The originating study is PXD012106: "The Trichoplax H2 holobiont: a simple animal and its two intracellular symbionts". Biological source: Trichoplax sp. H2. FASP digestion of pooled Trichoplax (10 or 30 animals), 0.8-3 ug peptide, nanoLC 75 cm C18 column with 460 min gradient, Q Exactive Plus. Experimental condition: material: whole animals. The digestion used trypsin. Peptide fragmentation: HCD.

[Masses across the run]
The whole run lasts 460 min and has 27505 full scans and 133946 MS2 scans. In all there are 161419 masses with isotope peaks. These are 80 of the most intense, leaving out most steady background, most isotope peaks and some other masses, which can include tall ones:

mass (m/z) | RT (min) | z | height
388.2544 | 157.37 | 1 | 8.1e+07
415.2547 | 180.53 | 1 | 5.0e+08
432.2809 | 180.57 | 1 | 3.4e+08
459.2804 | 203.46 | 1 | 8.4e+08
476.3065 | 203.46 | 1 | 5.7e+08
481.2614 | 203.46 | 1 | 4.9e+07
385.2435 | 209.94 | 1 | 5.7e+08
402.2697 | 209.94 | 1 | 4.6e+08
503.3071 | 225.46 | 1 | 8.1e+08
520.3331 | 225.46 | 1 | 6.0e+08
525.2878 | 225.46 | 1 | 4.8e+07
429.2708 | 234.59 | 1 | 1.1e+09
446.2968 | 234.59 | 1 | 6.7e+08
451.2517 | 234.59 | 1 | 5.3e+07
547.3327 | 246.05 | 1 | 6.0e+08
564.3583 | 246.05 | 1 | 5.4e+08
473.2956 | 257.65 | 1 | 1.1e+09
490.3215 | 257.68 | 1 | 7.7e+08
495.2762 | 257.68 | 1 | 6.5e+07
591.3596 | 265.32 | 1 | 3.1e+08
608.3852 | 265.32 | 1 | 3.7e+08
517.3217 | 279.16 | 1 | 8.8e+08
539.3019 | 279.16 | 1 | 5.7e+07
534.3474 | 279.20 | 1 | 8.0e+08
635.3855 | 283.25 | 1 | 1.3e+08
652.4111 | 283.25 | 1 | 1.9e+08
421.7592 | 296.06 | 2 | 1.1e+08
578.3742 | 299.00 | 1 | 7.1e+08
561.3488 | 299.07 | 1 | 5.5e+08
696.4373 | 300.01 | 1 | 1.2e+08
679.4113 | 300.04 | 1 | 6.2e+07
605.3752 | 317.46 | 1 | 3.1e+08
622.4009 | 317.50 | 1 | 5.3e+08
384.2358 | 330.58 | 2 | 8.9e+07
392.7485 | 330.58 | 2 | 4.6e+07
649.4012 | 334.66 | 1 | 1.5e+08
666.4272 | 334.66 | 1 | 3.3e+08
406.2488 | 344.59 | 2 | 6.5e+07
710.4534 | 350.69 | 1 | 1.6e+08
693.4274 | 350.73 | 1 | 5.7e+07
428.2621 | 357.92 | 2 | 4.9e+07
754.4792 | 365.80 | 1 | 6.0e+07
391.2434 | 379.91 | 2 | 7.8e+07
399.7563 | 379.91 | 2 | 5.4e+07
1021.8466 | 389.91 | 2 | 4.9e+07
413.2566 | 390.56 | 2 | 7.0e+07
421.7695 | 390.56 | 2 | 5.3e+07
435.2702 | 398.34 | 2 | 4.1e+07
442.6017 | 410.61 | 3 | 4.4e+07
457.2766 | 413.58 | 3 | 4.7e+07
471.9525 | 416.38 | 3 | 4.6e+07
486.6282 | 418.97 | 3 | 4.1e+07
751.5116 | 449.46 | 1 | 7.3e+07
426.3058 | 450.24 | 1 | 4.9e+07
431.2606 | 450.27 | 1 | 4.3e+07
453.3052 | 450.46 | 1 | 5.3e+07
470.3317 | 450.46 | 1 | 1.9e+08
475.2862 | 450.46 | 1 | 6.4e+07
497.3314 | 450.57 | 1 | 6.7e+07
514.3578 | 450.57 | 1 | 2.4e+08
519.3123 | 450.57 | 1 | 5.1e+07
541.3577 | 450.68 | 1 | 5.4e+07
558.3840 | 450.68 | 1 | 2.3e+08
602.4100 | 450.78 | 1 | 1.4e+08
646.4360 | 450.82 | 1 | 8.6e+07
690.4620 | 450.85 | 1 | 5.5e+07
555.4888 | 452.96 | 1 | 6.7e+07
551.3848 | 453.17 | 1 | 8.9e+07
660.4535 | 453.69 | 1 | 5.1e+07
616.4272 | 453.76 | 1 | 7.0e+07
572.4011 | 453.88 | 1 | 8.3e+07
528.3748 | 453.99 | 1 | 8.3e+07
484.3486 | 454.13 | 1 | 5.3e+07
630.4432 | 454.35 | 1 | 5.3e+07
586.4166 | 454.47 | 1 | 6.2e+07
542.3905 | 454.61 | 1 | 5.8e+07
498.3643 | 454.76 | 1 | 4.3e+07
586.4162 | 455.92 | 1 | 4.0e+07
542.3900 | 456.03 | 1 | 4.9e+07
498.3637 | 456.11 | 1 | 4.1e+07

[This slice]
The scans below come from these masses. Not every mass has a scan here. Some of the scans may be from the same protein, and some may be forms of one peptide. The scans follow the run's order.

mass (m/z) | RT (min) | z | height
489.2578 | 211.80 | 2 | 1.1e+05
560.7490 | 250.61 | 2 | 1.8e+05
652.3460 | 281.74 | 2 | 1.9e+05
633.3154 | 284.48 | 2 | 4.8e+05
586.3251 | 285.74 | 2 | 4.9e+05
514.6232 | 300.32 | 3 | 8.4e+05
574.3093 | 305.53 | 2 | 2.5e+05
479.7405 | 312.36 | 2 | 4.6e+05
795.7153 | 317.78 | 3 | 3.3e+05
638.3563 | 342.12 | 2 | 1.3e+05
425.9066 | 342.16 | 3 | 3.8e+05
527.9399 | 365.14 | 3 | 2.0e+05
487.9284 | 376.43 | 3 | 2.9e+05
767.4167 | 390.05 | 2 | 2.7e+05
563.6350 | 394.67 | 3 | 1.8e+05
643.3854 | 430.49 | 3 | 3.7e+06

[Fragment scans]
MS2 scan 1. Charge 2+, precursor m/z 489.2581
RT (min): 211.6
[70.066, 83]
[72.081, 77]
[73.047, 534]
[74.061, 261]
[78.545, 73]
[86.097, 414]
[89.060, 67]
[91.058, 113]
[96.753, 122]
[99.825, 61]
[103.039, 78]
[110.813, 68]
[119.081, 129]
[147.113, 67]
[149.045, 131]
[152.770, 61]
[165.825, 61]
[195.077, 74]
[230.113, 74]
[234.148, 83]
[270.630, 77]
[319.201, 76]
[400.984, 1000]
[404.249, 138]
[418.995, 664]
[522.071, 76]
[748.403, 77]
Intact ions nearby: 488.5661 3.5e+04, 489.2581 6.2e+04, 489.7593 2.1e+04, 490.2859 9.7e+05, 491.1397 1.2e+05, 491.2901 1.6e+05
Interpretation: TQC[Carbamidomethyl]ALVASK - confident, 98%
What each peak is:
imm. V: 72.081
a1: 74.061
imm. L/I: 86.097
y1: 147.113
b2: 230.113
y2: 234.148
y4: 404.249
y7: 748.403

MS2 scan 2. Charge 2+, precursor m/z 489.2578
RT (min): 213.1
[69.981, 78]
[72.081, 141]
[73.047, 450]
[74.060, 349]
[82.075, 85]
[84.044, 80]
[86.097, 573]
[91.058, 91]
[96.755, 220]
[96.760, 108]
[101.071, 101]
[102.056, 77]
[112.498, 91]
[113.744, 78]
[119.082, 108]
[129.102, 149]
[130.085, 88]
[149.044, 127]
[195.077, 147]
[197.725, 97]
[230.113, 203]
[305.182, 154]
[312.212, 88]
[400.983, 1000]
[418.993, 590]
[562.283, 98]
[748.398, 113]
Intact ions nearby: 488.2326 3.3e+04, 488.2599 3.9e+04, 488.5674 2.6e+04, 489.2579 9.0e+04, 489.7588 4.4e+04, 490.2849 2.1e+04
Interpretation: TQC[Carbamidomethyl]ALVASK - fairly confident, 90%
What each peak is:
imm. V: 72.081
a1: 74.060
imm. Q-17: 84.044
imm. L/I: 86.097
imm. Q: 101.071
y1-18: 129.102
y1-17: 130.085
b2: 230.113
y3: 305.182
y7: 748.398

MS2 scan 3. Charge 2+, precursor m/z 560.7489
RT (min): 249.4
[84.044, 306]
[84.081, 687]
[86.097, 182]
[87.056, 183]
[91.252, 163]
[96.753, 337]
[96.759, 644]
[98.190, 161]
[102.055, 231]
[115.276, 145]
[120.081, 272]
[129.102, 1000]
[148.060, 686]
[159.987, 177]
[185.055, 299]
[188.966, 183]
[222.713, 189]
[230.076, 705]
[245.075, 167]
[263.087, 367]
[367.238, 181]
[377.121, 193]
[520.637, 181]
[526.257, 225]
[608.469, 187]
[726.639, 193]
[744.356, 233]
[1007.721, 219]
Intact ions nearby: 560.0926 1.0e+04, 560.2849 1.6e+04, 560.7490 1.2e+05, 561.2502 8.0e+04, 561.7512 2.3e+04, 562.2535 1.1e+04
Interpretation: KNPADFANDE - fairly confident, 90%
What each peak is:
imm. E-18: 84.044
imm. K-17: 84.081
imm. N: 87.056
imm. E: 102.055
imm. F: 120.081
y1: 148.060
y2-18: 245.075
y2: 263.087
b5: 526.257
b7: 744.356

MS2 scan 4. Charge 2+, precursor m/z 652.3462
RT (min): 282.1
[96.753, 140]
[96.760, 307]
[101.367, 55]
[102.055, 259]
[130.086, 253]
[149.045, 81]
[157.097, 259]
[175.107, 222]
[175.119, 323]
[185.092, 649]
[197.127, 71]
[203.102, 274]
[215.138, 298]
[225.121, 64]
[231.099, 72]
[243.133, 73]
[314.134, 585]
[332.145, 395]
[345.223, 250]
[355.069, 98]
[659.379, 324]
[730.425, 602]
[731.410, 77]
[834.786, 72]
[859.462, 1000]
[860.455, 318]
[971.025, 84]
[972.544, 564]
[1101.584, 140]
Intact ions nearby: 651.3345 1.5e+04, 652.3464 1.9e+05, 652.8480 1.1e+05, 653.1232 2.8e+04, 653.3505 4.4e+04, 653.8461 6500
Interpretation: TTEIEANSIAVR - confident, 99%
What each peak is:
imm. E: 102.055
a2: 175.107
y1: 175.119
b2-18: 185.092
b2: 203.102
int EI-28: 215.138
int EI-18: 225.121
int TE: 231.099
int EI: 243.133
b3-18: 314.134
b3: 332.145
y3: 345.223
y6: 659.379
y7: 730.425
y8: 859.462
y9: 972.544
y10: 1101.584

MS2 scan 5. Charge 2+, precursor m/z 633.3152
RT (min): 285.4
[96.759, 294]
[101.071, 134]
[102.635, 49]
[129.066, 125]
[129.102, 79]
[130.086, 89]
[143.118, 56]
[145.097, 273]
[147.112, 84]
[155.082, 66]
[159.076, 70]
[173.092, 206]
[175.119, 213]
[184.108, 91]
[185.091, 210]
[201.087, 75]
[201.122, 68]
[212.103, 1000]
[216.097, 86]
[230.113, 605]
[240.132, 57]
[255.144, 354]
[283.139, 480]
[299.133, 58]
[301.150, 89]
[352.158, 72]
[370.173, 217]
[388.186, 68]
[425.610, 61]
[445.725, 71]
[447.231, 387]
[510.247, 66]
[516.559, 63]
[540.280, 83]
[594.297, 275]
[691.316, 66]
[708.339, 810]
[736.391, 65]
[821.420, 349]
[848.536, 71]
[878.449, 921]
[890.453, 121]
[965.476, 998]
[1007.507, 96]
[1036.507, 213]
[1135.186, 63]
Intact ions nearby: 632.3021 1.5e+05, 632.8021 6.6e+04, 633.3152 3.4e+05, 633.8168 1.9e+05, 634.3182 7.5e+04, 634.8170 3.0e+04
Interpretation: GATASGINFGNTR - confident, 99%
What each peak is:
a2: 101.071
b2: 129.066
int AT-28: 145.097
int AT-18: 155.082
int AS: 159.076
int AT: 173.092
y1: 175.119
b3-18: 212.103
int NT: 216.097
b3: 230.113
b4-18: 283.139
b4: 301.150
b5-18: 370.173
b5: 388.186
y4: 447.231
y10-17^2: 510.247
b7-18: 540.280
y5: 594.297
y6-17: 691.316
y6: 708.339
y7: 821.420
y8: 878.449
y9: 965.476
y10: 1036.507

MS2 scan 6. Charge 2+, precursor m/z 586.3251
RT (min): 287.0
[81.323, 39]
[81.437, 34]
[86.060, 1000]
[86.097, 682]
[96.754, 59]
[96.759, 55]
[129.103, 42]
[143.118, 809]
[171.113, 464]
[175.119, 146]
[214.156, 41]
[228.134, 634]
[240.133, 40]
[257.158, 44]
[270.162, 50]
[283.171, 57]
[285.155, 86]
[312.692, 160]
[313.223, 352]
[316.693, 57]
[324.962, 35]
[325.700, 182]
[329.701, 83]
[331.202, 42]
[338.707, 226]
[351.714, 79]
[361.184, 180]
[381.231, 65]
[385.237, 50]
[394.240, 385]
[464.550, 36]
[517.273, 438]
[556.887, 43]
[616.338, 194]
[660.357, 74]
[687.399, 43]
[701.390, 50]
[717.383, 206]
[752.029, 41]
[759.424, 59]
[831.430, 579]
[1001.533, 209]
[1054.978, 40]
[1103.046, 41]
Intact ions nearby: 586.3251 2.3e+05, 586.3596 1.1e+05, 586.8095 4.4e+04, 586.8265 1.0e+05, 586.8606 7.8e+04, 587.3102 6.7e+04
Interpretation: VAGINTVGVGER - confident, 99%
What each peak is:
imm. L/I: 86.097
a2: 143.118
b2: 171.113
y1: 175.119
b3: 228.134
int GIN: 285.155
y3: 361.184
y5: 517.273
y6: 616.338
y7: 717.383
y8: 831.430
y10: 1001.533

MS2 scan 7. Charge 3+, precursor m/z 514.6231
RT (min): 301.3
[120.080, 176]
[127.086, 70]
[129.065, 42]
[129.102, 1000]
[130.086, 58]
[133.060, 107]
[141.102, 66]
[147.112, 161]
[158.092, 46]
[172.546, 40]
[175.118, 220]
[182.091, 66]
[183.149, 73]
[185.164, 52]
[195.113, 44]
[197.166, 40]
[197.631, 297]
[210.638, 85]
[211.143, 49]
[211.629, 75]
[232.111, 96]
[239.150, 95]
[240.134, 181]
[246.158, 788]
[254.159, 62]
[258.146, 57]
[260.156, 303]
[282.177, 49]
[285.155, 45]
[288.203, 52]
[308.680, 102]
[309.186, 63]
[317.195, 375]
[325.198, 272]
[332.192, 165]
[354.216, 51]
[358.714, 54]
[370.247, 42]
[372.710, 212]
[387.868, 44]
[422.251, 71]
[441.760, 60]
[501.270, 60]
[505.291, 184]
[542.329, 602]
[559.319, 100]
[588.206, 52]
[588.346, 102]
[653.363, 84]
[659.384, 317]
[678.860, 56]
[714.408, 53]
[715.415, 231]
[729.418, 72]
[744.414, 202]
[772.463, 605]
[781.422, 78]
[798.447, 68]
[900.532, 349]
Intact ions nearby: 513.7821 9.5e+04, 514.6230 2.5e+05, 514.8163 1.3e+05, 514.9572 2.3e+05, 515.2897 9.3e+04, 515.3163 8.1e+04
Interpretation: APRPPPQQQPLGQK - confident, 99%
What each peak is:
y1-18: 129.102
y1-17: 130.086
a2: 141.102
y1: 147.112
b4^2: 211.629
y2-17: 258.146
b5^2: 260.156
b6^2: 308.680
b3: 325.198
y3: 332.192
b7^2: 372.710
b4: 422.251
y5: 542.329
y6-17: 653.363
b7: 744.414
y7-17: 781.422
y7: 798.447

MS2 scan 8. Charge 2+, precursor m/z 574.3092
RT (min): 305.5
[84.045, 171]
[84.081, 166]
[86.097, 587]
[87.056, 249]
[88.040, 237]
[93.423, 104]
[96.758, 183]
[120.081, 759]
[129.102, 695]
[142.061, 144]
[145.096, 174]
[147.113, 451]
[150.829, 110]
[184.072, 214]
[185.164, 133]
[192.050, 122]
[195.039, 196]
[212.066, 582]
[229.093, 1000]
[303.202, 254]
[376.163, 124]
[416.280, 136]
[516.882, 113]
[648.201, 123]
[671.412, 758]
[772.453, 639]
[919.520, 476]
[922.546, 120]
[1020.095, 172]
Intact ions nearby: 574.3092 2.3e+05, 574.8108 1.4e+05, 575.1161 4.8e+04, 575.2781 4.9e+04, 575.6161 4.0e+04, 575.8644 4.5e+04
Interpretation: NNFTGPTIGVK - confident, 99%
What each peak is:
imm. K-17: 84.081
imm. L/I: 86.097
a1: 87.056
imm. F: 120.081
y1-18: 129.102
y1: 147.113
b2-17: 212.066
b2: 229.093
y3: 303.202
b3: 376.163
y4: 416.280
y7: 671.412
y8: 772.453
y9: 919.520

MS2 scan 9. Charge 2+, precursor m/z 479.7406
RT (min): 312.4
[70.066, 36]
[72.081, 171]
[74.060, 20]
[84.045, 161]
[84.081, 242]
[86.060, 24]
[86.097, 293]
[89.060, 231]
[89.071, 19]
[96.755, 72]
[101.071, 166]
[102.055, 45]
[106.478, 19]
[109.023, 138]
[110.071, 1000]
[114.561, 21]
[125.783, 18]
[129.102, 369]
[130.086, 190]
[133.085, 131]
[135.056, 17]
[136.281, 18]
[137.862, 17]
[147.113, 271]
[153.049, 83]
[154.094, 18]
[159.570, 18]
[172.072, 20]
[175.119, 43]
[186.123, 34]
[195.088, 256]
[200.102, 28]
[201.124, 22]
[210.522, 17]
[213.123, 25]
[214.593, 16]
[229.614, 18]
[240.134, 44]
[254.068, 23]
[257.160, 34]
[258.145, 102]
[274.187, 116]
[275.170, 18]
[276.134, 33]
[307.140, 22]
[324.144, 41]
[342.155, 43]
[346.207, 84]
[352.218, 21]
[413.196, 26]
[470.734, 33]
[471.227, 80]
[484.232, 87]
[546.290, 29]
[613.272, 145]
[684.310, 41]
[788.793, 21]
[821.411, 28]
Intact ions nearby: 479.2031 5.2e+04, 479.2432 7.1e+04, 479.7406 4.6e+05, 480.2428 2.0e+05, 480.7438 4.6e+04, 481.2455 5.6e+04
Interpretation: HGFAAEAQK - confident, 99%
What each peak is:
imm. E-18: 84.045
imm. K-17: 84.081
imm. Q: 101.071
imm. E: 102.055
imm. H: 110.071
y1-18: 129.102
y1-17: 130.086
y1: 147.113
b2: 195.088
int AQ: 200.102
y4-17^2: 229.614
y2-18: 257.160
y2-17: 258.145
y2: 275.170
int GFA: 276.134
b6^2: 307.140
b3-18: 324.144
b3: 342.155
y3: 346.207
b4: 413.196
parent-18^2: 470.734
parent-17^2: 471.227
b5: 484.232
y5: 546.290
b6: 613.272
b7: 684.310
y8: 821.411

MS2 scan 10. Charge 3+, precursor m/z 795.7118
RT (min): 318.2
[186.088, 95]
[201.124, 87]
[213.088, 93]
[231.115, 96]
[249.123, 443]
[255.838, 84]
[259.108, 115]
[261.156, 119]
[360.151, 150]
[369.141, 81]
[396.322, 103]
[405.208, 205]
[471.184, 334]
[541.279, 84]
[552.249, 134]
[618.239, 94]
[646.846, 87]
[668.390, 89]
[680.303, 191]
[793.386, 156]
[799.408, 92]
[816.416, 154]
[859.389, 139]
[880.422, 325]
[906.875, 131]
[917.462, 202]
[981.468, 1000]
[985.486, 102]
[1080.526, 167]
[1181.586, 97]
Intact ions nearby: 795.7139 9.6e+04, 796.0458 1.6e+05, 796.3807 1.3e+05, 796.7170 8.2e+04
Interpretation: EFTEEQLAAGQTVTSLQM[Oxidation]GSNK - fairly confident, 90%
What each peak is:
int GQ: 186.088
int TV: 201.124
a2: 249.123
b2-18: 259.108
y2: 261.156
b3-18: 360.151
y4: 405.208
y5: 552.249
b5-18: 618.239
y6: 680.303
y7: 793.386
b7-18: 859.389
y8: 880.422
y9: 981.468
y10: 1080.526
y11: 1181.586

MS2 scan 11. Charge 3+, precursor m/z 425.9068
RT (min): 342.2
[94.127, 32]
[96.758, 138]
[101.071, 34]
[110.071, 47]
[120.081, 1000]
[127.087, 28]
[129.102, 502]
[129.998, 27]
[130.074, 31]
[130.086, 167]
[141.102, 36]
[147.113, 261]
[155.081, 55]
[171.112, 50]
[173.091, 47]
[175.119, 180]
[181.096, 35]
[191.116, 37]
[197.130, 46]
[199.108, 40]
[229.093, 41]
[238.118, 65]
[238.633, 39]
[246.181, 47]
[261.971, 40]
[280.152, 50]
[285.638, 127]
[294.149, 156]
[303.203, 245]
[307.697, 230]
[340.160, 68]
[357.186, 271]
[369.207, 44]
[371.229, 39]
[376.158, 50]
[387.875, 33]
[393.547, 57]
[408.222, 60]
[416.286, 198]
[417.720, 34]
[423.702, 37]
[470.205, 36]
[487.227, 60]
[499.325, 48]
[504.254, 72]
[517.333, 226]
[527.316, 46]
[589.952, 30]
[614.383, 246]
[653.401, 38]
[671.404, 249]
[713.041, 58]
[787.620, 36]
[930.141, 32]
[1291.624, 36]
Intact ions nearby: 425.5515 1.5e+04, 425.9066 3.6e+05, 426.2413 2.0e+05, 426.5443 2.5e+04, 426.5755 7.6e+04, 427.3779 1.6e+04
Compared with scan 8, this peptide measures about 128.09 Da heavier. The peaks in common include that scan's y1, y3, y4 and y7. Moved by the same mass: scan 8's b2 to 357.186 (b3 here), b3 to 504.254 (b4 here).
Interpretation: KNNFTGPTIGVK - confident, 99%
What each peak is:
imm. F: 120.081
int GP-28: 127.087
y1-18: 129.102
y1-17: 130.086
y1: 147.113
int GP: 155.081
int IG: 171.112
int PT-18: 181.096
int PT: 199.108
int NN: 229.093
y2: 246.181
b5-18^2: 294.149
y3: 303.203
y6^2: 307.697
b3-17: 340.160
b3: 357.186
int TIGV: 371.229
int NNF: 376.158
y4: 416.286
b4-17: 487.227
y5-18: 499.325
b4: 504.254
y5: 517.333
y6: 614.383
y7-18: 653.401
y7: 671.404

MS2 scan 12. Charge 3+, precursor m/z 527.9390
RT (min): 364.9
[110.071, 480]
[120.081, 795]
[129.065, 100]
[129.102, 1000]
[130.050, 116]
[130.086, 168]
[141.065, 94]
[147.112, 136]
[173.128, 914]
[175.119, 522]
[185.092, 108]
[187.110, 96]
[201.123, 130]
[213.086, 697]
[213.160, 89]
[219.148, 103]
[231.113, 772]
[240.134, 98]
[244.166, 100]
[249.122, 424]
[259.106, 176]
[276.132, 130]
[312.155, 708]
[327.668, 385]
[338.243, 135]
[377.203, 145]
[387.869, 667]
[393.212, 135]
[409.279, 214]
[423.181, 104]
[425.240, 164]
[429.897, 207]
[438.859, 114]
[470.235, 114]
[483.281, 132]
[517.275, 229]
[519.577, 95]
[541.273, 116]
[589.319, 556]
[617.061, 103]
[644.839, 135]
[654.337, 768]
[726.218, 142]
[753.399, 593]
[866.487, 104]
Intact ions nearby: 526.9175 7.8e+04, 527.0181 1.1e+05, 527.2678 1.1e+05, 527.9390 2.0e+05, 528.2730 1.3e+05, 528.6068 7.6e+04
Interpretation: EFQPDVIVHAAAER - confident, 99%
What each peak is:
imm. H: 110.071
imm. F: 120.081
y1: 175.119
int PD-28: 185.092
int PD: 213.086
int VI: 213.160
a2: 249.122
b2-18: 259.106
int FQ: 276.132
int PDV: 312.155
y6^2: 327.668
y7^2: 377.203
y11^3: 393.212
int PDVI: 425.240
y9^2: 483.281
y5: 517.275
y11^2: 589.319
y12-17^2: 644.839
y6: 654.337
y7: 753.399
y8: 866.487

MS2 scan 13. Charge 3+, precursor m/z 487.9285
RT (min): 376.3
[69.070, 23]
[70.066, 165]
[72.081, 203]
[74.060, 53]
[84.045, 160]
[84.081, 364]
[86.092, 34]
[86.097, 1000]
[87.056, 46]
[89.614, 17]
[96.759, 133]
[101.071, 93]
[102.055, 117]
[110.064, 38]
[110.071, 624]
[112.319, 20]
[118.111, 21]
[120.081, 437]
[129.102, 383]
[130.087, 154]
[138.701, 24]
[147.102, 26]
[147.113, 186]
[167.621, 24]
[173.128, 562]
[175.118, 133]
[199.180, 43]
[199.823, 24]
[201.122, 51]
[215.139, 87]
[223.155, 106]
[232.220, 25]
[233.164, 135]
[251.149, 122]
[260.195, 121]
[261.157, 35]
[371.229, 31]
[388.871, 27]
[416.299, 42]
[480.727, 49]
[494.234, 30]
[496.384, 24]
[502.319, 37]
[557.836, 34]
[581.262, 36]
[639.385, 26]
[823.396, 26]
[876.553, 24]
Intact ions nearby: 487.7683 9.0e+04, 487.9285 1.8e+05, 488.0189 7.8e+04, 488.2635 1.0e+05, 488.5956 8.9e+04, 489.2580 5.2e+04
Interpretation: HLENSLEHIELK - confident, 99%
What each peak is:
y1^2: 74.060
imm. E-18: 84.045
imm. K-17: 84.081
imm. L/I: 86.097
imm. N: 87.056
imm. E: 102.055
imm. H: 110.071
y1-18: 129.102
y1-17: 130.087
y1: 147.113
int SL-28: 173.128
int SL: 201.122
a2: 223.155
b2: 251.149
y2: 260.195
y3-18: 371.229
b8^2: 480.727
b4: 494.234
y4: 502.319
b5: 581.262
y5: 639.385
b7: 823.396

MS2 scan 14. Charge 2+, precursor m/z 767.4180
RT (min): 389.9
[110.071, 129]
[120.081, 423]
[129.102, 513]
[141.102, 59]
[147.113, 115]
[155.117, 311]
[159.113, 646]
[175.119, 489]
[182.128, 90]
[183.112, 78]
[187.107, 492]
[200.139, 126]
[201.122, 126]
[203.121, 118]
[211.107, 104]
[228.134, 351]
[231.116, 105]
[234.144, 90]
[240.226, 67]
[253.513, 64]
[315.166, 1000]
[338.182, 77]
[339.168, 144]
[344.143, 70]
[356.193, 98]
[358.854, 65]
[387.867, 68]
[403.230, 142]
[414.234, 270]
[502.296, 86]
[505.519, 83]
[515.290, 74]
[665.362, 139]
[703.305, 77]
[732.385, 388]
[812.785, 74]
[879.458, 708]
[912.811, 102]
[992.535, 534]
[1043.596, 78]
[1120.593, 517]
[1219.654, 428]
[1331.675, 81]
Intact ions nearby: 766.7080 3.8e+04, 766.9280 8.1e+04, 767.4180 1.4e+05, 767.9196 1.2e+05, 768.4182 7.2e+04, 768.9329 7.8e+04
Interpretation: SVQVQLFTEVLDR - confident, 99%
What each peak is:
imm. F: 120.081
a2: 159.113
y1: 175.119
b2: 187.107
int VQ-28: 200.139
int VQ: 228.134
b3: 315.166
int QVQ: 356.193
y3: 403.230
b4: 414.234
y4: 502.296
y11-18^2: 665.362
y6: 732.385
y7: 879.458
y8: 992.535
y9: 1120.593
y10: 1219.654

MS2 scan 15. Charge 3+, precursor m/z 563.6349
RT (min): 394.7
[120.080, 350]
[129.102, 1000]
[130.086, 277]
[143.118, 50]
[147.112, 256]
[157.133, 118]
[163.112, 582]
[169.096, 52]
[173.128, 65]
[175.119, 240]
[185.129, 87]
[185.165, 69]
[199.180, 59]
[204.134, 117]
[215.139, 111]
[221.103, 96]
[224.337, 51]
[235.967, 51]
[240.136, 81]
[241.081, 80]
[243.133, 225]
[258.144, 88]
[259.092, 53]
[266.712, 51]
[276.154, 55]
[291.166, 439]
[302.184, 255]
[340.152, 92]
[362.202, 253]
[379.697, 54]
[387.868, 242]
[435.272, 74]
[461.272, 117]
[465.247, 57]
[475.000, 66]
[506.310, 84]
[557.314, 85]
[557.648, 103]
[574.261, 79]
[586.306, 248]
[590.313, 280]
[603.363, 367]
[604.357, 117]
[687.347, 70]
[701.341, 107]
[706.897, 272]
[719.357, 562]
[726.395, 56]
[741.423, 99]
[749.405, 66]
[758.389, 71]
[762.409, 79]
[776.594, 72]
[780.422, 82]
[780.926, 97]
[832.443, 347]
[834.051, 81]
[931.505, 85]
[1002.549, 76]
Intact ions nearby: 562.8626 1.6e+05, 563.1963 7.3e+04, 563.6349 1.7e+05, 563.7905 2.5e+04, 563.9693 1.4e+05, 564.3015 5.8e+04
Interpretation: LAAGC[Carbamidomethyl]TLAVIEEVASGK - confident, 99%
What each peak is:
y1-18: 129.102
y1-17: 130.086
y1: 147.112
a2: 157.133
b2: 185.129
y2: 204.134
int VAS-18: 240.136
int VAS: 258.144
y3: 291.166
y4: 362.202
y5: 461.272
b6: 574.261
y6: 590.313
b7: 687.347
y7-18: 701.341
y7: 719.357
b8: 758.389
y8: 832.443
y9: 931.505
y10: 1002.549

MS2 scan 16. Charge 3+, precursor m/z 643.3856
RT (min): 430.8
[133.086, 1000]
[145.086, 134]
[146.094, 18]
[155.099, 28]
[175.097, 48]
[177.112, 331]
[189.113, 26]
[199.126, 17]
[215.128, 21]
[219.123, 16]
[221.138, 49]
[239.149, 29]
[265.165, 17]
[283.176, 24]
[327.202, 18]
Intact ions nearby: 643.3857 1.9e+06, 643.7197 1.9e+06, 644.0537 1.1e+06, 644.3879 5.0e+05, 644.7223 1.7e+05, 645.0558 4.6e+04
Interpretation: unassigned

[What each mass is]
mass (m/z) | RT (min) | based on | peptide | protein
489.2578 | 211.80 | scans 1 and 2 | TQC[Carbamidomethyl]ALVASK | Vacuolar protein sorting-associated protein 35 (B3S7E2)
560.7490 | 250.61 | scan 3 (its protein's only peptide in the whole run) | KNPADFANDE | Cytochrome b-c1 complex subunit 8 (B3SBC7) (rests on one peptide)
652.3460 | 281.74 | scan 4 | TTEIEANSIAVR | Uncharacterized protein (B3RXC1)
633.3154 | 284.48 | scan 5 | GATASGINFGNTR | Calponin-homology (CH) domain-containing protein (B3RX68)
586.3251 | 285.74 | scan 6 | VAGINTVGVGER | Uncharacterized protein (B3RXC1)
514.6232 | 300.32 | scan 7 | APRPPPQQQPLGQK | Uncharacterized protein (B3RXC1)
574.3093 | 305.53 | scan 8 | NNFTGPTIGVK | Calponin-homology (CH) domain-containing protein (B3RX68)
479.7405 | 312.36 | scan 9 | HGFAAEAQK | Calponin-homology (CH) domain-containing protein (B3RX68)
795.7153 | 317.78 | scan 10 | EFTEEQLAAGQTVTSLQM[Oxidation]GSNK | Calponin-homology (CH) domain-containing protein (B3RX68)
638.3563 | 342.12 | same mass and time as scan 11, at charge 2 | KNNFTGPTIGVK | Calponin-homology (CH) domain-containing protein (B3RX68)
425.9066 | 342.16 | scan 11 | KNNFTGPTIGVK | Calponin-homology (CH) domain-containing protein (B3RX68)
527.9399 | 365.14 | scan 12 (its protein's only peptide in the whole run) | EFQPDVIVHAAAER | Methionine adenosyltransferase 2 subunit beta (B3RYK5) (rests on one peptide)
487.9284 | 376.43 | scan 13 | HLENSLEHIELK | Vacuolar protein sorting-associated protein 35 (B3S7E2)
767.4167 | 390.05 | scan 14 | SVQVQLFTEVLDR | Vacuolar protein sorting-associated protein 35 (B3S7E2)
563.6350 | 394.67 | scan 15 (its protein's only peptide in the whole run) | LAAGC[Carbamidomethyl]TLAVIEEVASGK | Histone deacetylase domain-containing protein (B3RWV4) (rests on one peptide)
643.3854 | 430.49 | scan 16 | likely an ethoxylated polymer, in a series with steps of C2H4O | -

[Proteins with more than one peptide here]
- Scans 1, 2, 13 and 14: 3 peptides of Vacuolar protein sorting-associated protein 35 (TRIADDRAFT_30598, B3S7E2, Trichoplax adhaerens). These scans cover residues 656-664, 719-731 and 774-785 of its 801 residues.
- Scans 4, 6 and 7: 3 peptides of Uncharacterized protein (TRIADDRAFT_56157, B3RXC1, Trichoplax adhaerens). These scans cover residues 190-201, 325-336 and 660-673 of its 715 residues.
- Scans 5, 8, 9, 10 and 11: 5 peptides of Calponin-homology (CH) domain-containing protein (TRIADDRAFT_25453, B3RX68, Trichoplax adhaerens). These scans cover residues 8-16, 128-139 and 147-181 of its 183 residues.